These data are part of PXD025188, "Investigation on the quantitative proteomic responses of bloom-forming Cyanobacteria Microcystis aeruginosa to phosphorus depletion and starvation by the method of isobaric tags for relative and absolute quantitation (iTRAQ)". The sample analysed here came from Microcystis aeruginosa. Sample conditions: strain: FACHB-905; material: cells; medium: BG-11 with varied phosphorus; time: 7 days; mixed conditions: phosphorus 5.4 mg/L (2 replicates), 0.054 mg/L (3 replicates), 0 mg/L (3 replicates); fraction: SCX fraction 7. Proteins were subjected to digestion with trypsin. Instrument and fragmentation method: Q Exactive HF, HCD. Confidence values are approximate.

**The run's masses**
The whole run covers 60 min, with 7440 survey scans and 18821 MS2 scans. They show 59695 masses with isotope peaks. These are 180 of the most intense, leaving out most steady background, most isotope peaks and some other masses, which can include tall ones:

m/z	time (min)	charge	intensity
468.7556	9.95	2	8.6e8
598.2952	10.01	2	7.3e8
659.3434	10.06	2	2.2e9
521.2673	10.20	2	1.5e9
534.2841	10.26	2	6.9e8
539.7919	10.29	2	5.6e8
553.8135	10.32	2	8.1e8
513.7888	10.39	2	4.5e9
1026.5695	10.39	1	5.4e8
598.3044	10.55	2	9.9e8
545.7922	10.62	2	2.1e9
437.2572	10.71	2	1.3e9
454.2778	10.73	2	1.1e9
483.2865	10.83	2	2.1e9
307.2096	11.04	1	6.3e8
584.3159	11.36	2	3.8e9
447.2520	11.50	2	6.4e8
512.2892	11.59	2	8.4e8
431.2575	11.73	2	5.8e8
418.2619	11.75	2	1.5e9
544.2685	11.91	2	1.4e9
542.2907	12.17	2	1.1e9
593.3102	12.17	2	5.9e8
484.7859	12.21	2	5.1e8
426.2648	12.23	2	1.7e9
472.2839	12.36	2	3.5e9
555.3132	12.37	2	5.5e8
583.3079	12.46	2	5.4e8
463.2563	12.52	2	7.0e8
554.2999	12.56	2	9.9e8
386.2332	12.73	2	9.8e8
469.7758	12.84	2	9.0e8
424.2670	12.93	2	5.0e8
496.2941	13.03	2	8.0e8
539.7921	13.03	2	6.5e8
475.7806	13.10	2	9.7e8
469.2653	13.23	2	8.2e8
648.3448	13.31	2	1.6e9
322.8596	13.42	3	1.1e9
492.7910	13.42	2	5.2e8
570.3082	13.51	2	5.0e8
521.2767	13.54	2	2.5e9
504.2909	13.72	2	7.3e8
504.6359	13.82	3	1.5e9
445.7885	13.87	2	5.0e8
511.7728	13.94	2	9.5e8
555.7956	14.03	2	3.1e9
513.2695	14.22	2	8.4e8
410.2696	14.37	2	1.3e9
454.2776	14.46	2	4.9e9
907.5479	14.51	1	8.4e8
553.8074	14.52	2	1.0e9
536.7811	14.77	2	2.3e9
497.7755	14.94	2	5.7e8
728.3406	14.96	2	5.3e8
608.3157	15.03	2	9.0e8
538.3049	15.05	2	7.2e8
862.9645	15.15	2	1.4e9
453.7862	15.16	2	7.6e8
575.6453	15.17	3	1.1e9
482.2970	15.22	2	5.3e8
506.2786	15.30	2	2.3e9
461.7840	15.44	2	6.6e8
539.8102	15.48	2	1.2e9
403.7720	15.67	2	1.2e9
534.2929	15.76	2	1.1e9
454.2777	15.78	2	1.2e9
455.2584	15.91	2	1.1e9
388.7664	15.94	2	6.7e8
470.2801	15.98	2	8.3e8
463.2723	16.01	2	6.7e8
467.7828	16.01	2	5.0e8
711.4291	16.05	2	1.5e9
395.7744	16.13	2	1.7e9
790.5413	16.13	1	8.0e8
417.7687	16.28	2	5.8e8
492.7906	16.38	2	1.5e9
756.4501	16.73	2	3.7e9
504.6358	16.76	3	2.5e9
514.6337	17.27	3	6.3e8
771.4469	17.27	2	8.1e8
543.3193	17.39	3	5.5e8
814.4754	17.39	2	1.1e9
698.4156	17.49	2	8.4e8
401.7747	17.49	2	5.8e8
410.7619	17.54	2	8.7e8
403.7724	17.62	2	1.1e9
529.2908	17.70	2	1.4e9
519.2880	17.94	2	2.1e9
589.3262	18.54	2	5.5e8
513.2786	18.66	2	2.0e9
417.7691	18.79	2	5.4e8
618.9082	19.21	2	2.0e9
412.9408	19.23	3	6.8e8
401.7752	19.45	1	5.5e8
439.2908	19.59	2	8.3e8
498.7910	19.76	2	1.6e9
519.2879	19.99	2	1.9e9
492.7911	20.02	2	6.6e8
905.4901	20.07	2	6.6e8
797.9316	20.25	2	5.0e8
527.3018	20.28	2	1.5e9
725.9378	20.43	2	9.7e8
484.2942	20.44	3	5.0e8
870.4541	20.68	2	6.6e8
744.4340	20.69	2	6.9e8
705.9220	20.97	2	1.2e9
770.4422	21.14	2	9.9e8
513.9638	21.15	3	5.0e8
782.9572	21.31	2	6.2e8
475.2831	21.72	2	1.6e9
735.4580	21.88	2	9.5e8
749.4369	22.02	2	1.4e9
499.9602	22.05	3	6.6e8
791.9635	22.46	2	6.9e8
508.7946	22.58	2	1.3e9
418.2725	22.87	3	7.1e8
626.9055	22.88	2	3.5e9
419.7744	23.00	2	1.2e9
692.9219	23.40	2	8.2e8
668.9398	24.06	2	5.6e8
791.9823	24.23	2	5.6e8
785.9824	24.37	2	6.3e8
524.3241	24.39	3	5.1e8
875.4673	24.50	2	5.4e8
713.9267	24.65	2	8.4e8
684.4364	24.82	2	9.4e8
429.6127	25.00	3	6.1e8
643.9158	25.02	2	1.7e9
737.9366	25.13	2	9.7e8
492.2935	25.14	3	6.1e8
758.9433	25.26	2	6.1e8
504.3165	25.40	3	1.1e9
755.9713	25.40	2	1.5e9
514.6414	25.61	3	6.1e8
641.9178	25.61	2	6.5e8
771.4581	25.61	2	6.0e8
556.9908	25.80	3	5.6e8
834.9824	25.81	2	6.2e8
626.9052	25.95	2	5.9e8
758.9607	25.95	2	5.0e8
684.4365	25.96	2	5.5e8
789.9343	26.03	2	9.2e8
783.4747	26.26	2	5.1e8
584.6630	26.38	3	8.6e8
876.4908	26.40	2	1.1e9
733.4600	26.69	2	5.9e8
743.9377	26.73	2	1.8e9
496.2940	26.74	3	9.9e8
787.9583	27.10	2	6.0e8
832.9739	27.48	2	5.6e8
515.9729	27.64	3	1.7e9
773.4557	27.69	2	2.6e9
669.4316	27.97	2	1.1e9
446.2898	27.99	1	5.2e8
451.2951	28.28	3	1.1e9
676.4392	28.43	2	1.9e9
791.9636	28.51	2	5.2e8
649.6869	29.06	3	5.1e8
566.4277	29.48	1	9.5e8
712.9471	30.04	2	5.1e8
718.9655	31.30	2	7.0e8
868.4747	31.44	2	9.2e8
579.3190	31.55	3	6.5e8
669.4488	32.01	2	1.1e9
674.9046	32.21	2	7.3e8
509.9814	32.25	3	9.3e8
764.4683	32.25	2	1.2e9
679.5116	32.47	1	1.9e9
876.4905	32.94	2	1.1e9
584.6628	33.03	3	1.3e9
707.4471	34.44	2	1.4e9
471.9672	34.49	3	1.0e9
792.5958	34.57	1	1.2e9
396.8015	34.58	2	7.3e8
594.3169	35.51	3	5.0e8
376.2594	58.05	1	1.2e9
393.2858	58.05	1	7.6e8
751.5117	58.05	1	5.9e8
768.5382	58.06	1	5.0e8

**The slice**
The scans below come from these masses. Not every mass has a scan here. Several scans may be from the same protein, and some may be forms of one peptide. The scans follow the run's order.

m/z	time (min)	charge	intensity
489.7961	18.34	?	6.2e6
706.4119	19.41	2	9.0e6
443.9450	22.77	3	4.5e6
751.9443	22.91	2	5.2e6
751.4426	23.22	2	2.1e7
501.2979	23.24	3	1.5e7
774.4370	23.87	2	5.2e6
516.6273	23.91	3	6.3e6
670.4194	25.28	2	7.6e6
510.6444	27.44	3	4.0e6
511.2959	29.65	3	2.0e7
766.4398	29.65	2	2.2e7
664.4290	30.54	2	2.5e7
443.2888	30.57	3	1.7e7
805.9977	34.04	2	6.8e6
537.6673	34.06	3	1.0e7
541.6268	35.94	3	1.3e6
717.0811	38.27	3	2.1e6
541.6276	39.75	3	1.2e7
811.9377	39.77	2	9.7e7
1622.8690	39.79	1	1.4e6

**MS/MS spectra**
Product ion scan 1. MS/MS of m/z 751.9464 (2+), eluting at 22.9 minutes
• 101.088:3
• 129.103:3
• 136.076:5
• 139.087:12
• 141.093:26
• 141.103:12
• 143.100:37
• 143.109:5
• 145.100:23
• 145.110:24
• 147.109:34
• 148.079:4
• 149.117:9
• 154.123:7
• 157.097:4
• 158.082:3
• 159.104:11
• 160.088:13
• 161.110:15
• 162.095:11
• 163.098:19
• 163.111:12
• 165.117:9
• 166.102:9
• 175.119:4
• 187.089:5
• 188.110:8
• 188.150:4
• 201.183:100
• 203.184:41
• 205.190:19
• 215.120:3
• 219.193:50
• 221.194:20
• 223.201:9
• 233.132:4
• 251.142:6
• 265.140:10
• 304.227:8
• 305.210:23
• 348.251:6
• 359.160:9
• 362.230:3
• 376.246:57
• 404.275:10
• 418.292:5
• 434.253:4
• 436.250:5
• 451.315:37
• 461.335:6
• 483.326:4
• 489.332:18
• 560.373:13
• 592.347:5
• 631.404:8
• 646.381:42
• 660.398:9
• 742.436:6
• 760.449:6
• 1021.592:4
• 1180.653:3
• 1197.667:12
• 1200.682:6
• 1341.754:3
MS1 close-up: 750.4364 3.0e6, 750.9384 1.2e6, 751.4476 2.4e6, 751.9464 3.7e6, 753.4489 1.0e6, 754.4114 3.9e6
Peak assignments: y1 at 451.315; y4 at 742.436; y5^2 at 436.250; b1 at 376.246; b2 at 489.332; b3 at 560.373; b4 at 631.404; b5 at 760.449; a1 at 348.251; a2 at 461.335; intact tag at 305.210
Best candidate: [+304.2054]-AIAAEGSFK[+304.2054] with an M+1 precursor (99%)
Protein: Transcriptional regulator (MAE_19370, B0JXD2)

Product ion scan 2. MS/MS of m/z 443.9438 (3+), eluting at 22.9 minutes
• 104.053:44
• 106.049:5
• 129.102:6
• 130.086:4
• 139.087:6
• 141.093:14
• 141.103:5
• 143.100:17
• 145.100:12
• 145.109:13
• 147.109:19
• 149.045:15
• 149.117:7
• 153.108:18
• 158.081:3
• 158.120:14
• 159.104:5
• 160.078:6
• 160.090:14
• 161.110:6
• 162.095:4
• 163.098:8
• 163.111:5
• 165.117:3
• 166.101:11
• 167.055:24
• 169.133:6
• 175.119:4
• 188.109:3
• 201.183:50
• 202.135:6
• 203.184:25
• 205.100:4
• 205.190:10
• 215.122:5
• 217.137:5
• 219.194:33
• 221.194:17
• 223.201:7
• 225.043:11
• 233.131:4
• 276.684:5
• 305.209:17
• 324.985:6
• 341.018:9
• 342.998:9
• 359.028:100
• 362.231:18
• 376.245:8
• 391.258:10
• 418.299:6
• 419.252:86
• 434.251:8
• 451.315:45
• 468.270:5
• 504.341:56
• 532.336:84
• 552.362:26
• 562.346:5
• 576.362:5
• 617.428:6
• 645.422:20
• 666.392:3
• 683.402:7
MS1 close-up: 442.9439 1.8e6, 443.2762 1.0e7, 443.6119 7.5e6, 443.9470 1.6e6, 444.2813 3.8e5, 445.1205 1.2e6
Peak assignments: y1 at 451.315; y2 at 552.362; y2^2 at 276.684; y3 at 683.402; b1 at 362.231; b2 at 419.252; b3 at 532.336; b4 at 645.422; a2 at 391.258; a3 at 504.341; a4 at 617.428; imm. M at 104.053; intact tag at 305.209
Best candidate: [+304.2054]-GGLIMTK[+304.2054] with an M+2 precursor (99%)
Protein: Serine hydroxymethyltransferase (glyA, B0JPX8)

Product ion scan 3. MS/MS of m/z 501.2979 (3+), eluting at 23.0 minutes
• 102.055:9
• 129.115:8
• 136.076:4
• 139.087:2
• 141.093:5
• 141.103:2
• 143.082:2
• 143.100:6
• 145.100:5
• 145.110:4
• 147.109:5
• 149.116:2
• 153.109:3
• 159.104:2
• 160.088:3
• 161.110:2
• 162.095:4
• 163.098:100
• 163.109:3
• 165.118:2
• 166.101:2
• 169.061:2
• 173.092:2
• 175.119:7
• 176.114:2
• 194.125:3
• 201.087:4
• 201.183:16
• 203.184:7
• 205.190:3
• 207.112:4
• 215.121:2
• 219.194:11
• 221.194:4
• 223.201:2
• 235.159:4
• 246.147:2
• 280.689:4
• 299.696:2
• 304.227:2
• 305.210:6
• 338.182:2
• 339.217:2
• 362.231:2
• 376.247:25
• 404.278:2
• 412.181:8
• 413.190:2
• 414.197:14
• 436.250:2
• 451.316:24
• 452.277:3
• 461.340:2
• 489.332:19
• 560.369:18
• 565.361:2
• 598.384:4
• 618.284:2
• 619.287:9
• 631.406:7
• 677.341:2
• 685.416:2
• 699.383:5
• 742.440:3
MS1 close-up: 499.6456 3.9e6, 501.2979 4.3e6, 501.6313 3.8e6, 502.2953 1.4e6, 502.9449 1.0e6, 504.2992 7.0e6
Peak assignments: y1 at 451.316; y2 at 598.384; y2^2 at 299.696; y3 at 685.416; y4 at 742.440; b1 at 376.247; b2 at 489.332; b3 at 560.369; b4 at 631.406; a2 at 461.340; imm. E at 102.055; intact tag at 305.210
Best candidate: [+304.2054]-AIAAEGSFK[+304.2054] (99%)
Protein: Transcriptional regulator (MAE_19370, B0JXD2)

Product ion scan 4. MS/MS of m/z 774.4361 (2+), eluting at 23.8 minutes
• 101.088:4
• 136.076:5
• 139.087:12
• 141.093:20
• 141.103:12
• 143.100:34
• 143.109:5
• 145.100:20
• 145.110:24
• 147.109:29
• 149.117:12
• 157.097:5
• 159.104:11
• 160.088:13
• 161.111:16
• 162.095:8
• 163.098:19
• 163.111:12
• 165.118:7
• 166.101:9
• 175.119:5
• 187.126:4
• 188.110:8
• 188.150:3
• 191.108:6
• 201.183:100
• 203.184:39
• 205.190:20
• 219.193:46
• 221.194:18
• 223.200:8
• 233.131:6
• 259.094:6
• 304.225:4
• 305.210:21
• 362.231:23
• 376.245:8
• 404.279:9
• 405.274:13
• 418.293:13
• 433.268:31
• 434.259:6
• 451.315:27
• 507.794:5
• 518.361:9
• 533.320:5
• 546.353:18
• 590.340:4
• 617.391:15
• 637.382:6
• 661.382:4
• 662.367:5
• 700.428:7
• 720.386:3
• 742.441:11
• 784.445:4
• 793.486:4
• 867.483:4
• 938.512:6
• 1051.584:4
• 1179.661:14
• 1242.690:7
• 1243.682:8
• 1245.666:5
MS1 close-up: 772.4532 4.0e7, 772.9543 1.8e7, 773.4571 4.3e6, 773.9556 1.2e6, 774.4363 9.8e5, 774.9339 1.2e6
Peak assignments: y1 at 451.315; y3 at 637.382; y4 at 784.445; b1 at 362.231; b2 at 433.268; b3 at 546.353; b4 at 617.391; y5-64 at 867.483; b5-64 at 700.428; a2 at 405.274; a3 at 518.361; precursor-64^2 at 742.441; intact tag at 305.210
Best candidate: [+304.2054]-GAIAM[+15.9949]FGEK[+304.2054] (99%)
Protein: Alanine--tRNA ligase (alaS, B0JI84)

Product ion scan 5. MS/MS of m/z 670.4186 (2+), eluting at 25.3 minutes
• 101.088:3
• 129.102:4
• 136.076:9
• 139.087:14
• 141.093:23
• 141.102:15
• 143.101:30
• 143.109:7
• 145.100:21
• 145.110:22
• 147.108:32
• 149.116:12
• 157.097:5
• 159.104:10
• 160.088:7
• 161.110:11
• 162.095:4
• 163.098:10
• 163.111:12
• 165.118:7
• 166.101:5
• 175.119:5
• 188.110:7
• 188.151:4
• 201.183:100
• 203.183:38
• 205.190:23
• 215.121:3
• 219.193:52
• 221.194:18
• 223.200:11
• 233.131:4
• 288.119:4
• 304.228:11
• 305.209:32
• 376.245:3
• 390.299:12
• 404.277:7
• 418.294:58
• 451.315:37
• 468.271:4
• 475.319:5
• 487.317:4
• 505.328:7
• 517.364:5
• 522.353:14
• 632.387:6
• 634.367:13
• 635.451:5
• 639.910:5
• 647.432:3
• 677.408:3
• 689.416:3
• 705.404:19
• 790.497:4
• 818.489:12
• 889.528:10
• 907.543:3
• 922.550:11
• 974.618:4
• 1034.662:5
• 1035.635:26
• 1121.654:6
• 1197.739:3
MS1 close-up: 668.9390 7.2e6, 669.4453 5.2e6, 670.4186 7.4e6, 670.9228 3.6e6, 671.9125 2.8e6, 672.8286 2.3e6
Peak assignments: y1 at 451.315; y2 at 522.353; y6 at 922.550; b1 at 418.294; b2 at 505.328; b3 at 634.367; b4 at 705.404; b5 at 818.489; b6 at 889.528; b2-18 at 487.317; a1 at 390.299; a4 at 677.408; a5 at 790.497; SEA internal at 288.119; intact tag at 305.209
Best candidate: [+304.2054]-LSEALAK[+304.2054] (98%)
Protein: Alanine--tRNA ligase (alaS, B0JI84)

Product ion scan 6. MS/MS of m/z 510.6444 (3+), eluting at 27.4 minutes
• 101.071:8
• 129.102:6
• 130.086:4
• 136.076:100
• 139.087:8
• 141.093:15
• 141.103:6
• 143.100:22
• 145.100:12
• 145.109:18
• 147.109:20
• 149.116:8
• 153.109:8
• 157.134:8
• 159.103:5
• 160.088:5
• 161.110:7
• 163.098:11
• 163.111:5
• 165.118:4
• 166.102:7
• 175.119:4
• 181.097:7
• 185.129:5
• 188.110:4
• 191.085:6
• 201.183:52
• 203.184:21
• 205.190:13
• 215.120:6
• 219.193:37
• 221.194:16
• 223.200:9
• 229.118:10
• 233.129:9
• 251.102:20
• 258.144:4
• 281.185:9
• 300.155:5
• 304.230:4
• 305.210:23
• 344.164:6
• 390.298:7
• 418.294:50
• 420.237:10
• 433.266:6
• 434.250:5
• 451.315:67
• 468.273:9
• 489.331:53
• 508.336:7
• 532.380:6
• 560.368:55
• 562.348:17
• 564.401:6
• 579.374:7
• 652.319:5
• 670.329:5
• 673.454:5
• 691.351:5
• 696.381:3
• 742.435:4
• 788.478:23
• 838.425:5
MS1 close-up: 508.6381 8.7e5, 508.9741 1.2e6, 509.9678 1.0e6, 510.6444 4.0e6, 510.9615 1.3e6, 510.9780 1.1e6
Peak assignments: y1 at 451.315; y2 at 579.374; y3 at 742.435; b1 at 418.294; b2 at 489.331; b3 at 560.368; b4 at 673.454; b5 at 788.478; y2-17 at 562.348; a1 at 390.298; AI-28 internal at 157.134; AI internal at 185.129; ID internal at 229.118; AID internal at 300.155; imm. Q at 101.071; imm. Y at 136.076; intact tag at 305.210
Best candidate: [+304.2054]-LAAIDYQK[+304.2054] (90%)
Protein: Alanine--tRNA ligase (alaS, B0JI84)

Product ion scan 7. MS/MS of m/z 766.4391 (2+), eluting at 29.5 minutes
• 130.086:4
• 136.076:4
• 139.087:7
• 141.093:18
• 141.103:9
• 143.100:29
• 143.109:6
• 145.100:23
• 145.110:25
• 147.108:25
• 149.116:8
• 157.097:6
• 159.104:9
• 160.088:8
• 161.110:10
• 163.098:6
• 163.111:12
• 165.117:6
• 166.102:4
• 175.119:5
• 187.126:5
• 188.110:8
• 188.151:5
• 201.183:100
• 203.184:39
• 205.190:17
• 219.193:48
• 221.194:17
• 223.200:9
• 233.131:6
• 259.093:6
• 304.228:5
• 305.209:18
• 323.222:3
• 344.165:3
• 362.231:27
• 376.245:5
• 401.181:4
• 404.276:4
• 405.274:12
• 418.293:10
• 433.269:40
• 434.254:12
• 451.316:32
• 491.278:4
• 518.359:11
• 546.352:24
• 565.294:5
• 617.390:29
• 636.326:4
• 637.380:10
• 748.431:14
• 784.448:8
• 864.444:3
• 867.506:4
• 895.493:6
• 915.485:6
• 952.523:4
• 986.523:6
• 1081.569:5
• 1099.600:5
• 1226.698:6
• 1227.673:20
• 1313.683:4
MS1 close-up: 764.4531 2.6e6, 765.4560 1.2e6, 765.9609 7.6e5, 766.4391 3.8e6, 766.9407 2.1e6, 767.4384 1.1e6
Compared with scan 4, the neutral mass is about 15.99 Da lighter. Shared peaks include that scan's b1, b2, b3, b4, y1, y3 and y4.
Peak assignments: y1 at 451.316; y3 at 637.380; y4 at 784.448; y5 at 915.485; y6 at 986.523; y7 at 1099.600; b1 at 362.231; b2 at 433.269; b3 at 546.352; b4 at 617.390; b5 at 748.431; b6 at 895.493; b7 at 952.523; b8 at 1081.569; a2 at 405.274; a3 at 518.359; a6 at 867.506; intact tag at 305.209
Best candidate: [+304.2054]-GAIAMFGEK[+304.2054] (99%)
Protein: Alanine--tRNA ligase (alaS, B0JI84)

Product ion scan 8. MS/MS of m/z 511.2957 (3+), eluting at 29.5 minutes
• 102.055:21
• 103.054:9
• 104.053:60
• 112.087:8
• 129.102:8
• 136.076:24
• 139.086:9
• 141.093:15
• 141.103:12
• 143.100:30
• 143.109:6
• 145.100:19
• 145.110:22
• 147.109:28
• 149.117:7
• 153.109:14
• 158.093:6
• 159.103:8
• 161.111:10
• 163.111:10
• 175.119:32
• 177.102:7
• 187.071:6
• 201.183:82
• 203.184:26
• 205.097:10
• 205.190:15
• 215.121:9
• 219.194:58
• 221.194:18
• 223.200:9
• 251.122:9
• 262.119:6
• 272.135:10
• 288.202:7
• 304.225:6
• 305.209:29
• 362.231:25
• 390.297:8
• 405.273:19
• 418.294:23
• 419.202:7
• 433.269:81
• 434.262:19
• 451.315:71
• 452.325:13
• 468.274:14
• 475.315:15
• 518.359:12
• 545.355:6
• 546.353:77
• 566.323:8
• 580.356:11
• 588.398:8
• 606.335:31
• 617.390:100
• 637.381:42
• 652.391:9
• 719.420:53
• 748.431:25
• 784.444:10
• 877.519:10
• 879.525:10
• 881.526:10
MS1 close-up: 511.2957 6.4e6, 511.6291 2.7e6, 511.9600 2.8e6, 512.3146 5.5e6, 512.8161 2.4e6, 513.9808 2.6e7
The same neutral mass as scan 7, at another charge and at about the same time. Shared peaks include that scan's b1, b2, b3, b4, b5, y1, y3 and y4.
Peak assignments: y1 at 451.315; y2 at 580.356; y3 at 637.381; y4 at 784.444; b1 at 362.231; b2 at 433.269; b3 at 546.353; b4 at 617.390; b5 at 748.431; a2 at 405.273; a3 at 518.359; imm. E at 102.055; imm. M at 104.053; intact tag at 305.209
Best candidate: [+304.2054]-GAIAMFGEK[+304.2054] (99%)
Protein: Alanine--tRNA ligase (alaS, B0JI84)

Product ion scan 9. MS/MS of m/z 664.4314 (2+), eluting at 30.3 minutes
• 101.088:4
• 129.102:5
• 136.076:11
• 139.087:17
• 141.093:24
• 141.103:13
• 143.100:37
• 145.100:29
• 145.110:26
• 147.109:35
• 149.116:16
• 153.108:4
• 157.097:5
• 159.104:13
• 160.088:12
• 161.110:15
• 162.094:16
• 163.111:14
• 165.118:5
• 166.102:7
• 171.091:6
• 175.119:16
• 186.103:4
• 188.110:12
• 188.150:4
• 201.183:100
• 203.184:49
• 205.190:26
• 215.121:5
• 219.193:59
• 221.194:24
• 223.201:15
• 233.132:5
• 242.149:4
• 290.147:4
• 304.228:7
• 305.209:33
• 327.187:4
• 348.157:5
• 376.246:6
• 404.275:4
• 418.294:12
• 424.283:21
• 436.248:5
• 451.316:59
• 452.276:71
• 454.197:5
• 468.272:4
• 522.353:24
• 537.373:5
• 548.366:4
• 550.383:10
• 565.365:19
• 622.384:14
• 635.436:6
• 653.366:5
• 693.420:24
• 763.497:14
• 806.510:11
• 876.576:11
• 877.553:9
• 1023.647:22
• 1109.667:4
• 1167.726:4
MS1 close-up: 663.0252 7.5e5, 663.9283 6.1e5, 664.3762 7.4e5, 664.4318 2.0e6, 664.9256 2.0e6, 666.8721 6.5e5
Peak assignments: y1 at 451.316; y2 at 522.353; y3 at 635.436; y5 at 763.497; y6 at 876.576; b1 at 452.276; b2 at 565.365; b3 at 622.384; b4 at 693.420; b5 at 806.510; b6 at 877.553; a1 at 424.283; a2 at 537.373; IGA internal at 242.149; intact tag at 305.209
Best candidate: [+304.2054]-FIGAIAK[+304.2054] (99%)
Protein: Alanine--tRNA ligase (alaS, B0JI84)

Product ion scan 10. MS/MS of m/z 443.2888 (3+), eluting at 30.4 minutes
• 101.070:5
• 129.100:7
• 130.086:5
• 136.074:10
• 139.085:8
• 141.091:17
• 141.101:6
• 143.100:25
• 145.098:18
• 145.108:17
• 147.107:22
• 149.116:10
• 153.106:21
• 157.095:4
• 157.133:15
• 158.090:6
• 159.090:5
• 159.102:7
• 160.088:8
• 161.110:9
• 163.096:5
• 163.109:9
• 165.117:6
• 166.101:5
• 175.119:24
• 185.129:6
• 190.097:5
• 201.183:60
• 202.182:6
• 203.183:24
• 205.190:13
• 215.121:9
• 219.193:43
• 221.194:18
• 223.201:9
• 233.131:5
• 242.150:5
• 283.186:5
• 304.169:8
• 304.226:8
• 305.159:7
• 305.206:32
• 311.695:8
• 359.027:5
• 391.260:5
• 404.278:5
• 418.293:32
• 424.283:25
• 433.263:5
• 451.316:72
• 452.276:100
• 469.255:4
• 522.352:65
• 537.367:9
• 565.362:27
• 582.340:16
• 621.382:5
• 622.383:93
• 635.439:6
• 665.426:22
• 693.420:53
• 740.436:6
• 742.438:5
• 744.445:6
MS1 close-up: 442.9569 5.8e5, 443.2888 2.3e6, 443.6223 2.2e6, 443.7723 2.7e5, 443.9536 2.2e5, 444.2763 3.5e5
The same neutral mass as scan 9, in a different charge state and at about the same time. Recurring here: scan 9's b1, b2, b3, b4, y1, y2 and y3.
Peak assignments: y1 at 451.316; y2 at 522.352; y3 at 635.439; b1 at 452.276; b2 at 565.362; b3 at 622.383; b4 at 693.420; a1 at 424.283; a2 at 537.367; a4 at 665.426; AI-28 internal at 157.133; AI internal at 185.129; IGA internal at 242.150
Best candidate: [+304.2054]-FIGAIAK[+304.2054] (99%)
Protein: Alanine--tRNA ligase (alaS, B0JI84)

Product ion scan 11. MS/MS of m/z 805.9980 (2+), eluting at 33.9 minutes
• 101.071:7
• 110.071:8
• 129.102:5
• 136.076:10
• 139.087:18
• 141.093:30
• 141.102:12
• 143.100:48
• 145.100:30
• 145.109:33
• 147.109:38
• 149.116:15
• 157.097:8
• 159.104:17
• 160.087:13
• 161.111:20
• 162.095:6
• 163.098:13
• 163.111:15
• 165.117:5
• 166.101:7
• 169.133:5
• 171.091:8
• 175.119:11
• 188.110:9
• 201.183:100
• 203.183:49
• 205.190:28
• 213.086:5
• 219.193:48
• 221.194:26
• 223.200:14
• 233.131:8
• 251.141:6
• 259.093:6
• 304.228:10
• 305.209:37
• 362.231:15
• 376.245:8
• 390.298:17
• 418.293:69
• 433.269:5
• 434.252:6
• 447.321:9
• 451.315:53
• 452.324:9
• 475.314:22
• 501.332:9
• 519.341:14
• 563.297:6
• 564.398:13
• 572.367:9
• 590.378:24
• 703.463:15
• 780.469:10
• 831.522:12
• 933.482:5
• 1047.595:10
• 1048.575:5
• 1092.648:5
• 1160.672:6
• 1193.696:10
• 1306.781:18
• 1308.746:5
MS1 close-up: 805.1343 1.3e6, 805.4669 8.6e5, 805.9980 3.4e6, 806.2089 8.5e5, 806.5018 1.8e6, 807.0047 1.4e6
Peak assignments: y1 at 451.315; y2 at 564.398; y4 at 780.469; y7 at 1092.648; y8 at 1193.696; b1 at 418.293; b2 at 519.341; b3 at 590.378; b4 at 703.463; b5 at 831.522; b7 at 1047.595; b8 at 1160.672; b2-18 at 501.332; b3-18 at 572.367; a1 at 390.298; imm. Q at 101.071; intact tag at 305.209
Best candidate: [+304.2054]-ITALQSELK[+304.2054] (99%)
Protein: Alanine--tRNA ligase (alaS, B0JI84)

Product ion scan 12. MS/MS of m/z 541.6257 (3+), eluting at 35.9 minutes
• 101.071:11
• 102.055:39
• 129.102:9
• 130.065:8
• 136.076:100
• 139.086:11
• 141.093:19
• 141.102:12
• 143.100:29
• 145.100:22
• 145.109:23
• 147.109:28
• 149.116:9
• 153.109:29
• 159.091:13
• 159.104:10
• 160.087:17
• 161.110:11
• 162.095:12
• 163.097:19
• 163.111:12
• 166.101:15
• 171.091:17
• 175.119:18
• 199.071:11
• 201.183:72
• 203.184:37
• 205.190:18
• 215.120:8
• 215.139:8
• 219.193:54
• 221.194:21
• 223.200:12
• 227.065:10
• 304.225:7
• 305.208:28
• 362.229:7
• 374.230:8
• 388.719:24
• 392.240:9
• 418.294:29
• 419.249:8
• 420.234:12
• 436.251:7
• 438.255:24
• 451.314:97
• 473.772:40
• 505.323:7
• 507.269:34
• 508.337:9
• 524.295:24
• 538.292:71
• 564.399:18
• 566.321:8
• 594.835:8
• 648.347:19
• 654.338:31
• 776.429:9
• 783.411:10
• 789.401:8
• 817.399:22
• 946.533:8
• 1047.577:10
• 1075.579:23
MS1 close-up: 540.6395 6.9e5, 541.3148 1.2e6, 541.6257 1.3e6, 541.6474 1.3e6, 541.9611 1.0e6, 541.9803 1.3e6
Peak assignments: b3 at 776.429; b3^2 at 388.719; b4^2 at 438.255; b5 at 946.533; b5^2 at 473.772; b6 at 1075.579; b6^2 at 538.292; b7^2 at 594.835; a6 at 1047.577; imm. E at 102.055; imm. W at 159.091; intact tag at 305.208
Best candidate: [+304.2054]-RWEVAEILTDS (90%)
Protein: Small ribosomal subunit protein uS17 (rpsQ, B0JHZ4)

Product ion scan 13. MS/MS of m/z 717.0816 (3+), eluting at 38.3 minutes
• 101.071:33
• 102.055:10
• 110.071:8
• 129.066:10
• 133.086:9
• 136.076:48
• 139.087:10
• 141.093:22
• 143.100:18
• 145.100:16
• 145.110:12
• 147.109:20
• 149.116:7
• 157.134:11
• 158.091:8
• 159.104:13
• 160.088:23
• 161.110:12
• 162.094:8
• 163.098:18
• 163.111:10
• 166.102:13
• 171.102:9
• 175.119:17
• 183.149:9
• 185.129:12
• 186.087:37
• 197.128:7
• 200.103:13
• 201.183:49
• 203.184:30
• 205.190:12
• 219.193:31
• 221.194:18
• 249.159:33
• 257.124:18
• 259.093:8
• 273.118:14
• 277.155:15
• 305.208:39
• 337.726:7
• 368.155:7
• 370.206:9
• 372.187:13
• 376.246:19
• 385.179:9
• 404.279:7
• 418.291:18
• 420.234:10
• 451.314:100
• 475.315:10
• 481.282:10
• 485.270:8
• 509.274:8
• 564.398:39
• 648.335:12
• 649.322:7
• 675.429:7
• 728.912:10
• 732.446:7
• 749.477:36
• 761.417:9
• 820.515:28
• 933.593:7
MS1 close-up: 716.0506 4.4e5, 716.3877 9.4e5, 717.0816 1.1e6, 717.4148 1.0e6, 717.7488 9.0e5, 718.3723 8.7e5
Peak assignments: y1 at 451.314; y2 at 564.398; y4 at 749.477; y5 at 820.515; y6 at 933.593; b2 at 277.155; b6 at 648.335; b7 at 761.417; y3-17 at 675.429; y4-17 at 732.446; a2 at 249.159; ANA internal at 257.124; SGQ internal at 273.118; IANA internal at 370.206; SGQV internal at 372.187; ANAQ internal at 385.179; imm. Q at 101.071; imm. Y at 136.076; intact tag at 305.208
Best candidate: IYSGQVIANAQALAGQLK[+304.2054] (90%)
Protein: Serine hydroxymethyltransferase (glyA, B0JPX8)

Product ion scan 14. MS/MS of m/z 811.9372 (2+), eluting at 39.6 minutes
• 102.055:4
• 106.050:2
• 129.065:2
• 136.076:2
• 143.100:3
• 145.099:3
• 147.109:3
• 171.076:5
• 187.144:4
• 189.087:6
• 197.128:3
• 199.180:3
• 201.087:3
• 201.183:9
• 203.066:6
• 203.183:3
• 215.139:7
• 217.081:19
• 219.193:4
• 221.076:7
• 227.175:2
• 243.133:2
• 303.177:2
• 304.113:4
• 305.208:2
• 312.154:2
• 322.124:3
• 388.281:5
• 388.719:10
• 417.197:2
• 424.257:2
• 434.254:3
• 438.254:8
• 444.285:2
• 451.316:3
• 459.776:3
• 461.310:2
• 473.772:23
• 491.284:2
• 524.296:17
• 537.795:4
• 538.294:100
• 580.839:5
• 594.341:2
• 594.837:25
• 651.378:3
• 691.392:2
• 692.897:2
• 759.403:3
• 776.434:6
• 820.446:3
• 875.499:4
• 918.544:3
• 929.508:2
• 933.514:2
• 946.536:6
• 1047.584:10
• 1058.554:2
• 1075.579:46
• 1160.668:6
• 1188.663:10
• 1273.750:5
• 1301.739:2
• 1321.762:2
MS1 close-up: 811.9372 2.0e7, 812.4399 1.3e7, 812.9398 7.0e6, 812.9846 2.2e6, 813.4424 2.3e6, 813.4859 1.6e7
The same neutral mass as scan 12, at another charge, but 4 min later. The peaks in common include scan 12's b3, b5, b5^2, b6, b6^2 and b7^2.
Peak assignments: y1 at 106.050; y2 at 221.076; y3 at 322.124; b1 at 461.310; b3 at 776.434; b4 at 875.499; b5 at 946.536; b5^2 at 473.772; b6 at 1075.579; b6^2 at 538.294; b7 at 1188.663; b7^2 at 594.837; b8 at 1301.739; b8^2 at 651.378; y2-18 at 203.066; y3-18 at 304.113; y4-18 at 417.197; b5-17 at 929.508; b6-17 at 1058.554; b9-18^2 at 692.897; a5 at 918.544; a6 at 1047.584; a7 at 1160.668; a8 at 1273.750; LT-28 internal at 187.144; TD-28 internal at 189.087; LT-18 internal at 197.128; IL-28 internal at 199.180; AE internal at 201.087; LT internal at 215.139; TD internal at 217.081; IL internal at 227.175; EI internal at 243.133; imm. E at 102.055
Best candidate: [+304.2054]-RWEVAEILTDS (99%)
Protein: Small ribosomal subunit protein uS17 (rpsQ, B0JHZ4)

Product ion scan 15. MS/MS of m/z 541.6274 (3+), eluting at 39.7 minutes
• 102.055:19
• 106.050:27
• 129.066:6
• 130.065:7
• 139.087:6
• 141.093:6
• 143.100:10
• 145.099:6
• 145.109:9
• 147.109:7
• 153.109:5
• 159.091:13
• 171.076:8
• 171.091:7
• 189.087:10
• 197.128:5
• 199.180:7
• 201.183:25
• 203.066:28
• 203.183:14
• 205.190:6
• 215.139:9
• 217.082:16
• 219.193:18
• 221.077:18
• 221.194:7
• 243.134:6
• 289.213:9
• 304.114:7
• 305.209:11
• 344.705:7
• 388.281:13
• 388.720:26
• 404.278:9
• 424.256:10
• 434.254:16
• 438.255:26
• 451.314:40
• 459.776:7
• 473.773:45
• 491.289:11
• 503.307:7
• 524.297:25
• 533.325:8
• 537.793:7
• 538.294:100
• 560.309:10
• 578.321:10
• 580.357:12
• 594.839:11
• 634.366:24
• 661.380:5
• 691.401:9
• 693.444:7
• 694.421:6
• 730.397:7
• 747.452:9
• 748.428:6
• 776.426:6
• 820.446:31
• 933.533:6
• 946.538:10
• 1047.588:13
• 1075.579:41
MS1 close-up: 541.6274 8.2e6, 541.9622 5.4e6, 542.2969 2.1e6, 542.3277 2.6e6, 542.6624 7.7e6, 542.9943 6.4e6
The same neutral mass as scan 14, at another charge and at about the same time. The peaks in common include scan 14's b3, b5, b5^2, b6, b6^2, b7^2, y1 and y2.
Peak assignments: y1 at 106.050; y2 at 221.077; b3 at 776.426; b3^2 at 388.720; b4^2 at 438.255; b5 at 946.538; b5^2 at 473.773; b6 at 1075.579; b6^2 at 538.294; b7^2 at 594.839; y2-18 at 203.066; y3-18 at 304.114; a6 at 1047.588; imm. E at 102.055; imm. W at 159.091; intact tag at 305.209
Best candidate: [+304.2054]-RWEVAEILTDS (99%)
Protein: Small ribosomal subunit protein uS17 (rpsQ, B0JHZ4)

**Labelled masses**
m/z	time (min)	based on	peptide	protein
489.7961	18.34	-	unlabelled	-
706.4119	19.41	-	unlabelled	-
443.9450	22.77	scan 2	[+304.2054]-GGLIMTK[+304.2054] with an M+2 precursor	glyA
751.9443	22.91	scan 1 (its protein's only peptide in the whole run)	[+304.2054]-AIAAEGSFK[+304.2054] with an M+1 precursor	Transcriptional regulator (B0JXD2) (rests on one peptide)
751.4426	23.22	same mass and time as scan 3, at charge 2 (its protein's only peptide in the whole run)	[+304.2054]-AIAAEGSFK[+304.2054]	Transcriptional regulator (B0JXD2) (rests on one peptide)
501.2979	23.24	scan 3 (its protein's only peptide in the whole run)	[+304.2054]-AIAAEGSFK[+304.2054]	Transcriptional regulator (B0JXD2) (rests on one peptide)
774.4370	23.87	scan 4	[+304.2054]-GAIAM[+15.9949]FGEK[+304.2054]	alaS
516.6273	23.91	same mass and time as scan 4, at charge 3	[+304.2054]-GAIAM[+15.9949]FGEK[+304.2054]	alaS
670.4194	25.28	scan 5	[+304.2054]-LSEALAK[+304.2054]	alaS
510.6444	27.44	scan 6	[+304.2054]-LAAIDYQK[+304.2054]	alaS
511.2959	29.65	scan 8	[+304.2054]-GAIAMFGEK[+304.2054]	alaS
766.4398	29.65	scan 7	[+304.2054]-GAIAMFGEK[+304.2054]	alaS
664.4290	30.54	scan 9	[+304.2054]-FIGAIAK[+304.2054]	alaS
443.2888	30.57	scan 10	[+304.2054]-FIGAIAK[+304.2054]	alaS
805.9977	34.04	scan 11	[+304.2054]-ITALQSELK[+304.2054]	alaS
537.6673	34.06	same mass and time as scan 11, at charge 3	[+304.2054]-ITALQSELK[+304.2054]	alaS
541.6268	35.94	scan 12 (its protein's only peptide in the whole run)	[+304.2054]-RWEVAEILTDS	rpsQ (rests on one peptide)
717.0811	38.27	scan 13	IYSGQVIANAQALAGQLK[+304.2054]	glyA
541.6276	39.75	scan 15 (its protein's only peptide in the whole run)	[+304.2054]-RWEVAEILTDS	rpsQ (rests on one peptide)
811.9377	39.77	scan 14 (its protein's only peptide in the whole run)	[+304.2054]-RWEVAEILTDS	rpsQ (rests on one peptide)
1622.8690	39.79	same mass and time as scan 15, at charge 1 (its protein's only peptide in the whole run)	[+304.2054]-RWEVAEILTDS	rpsQ (rests on one peptide)

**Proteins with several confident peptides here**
- Scans 2 and 13: 2 peptides of Serine hydroxymethyltransferase (glyA, B0JPX8). These scans cover residues 238-244 and 286-303 of its 427 residues.
- Scans 4, 5, 6, 7, 8, 9, 10 and 11: 5 peptides of Alanine--tRNA ligase (alaS, B0JI84). These scans cover residues 256-263, 635-643, 727-735, 829-835 and 858-864 of its 874 residues.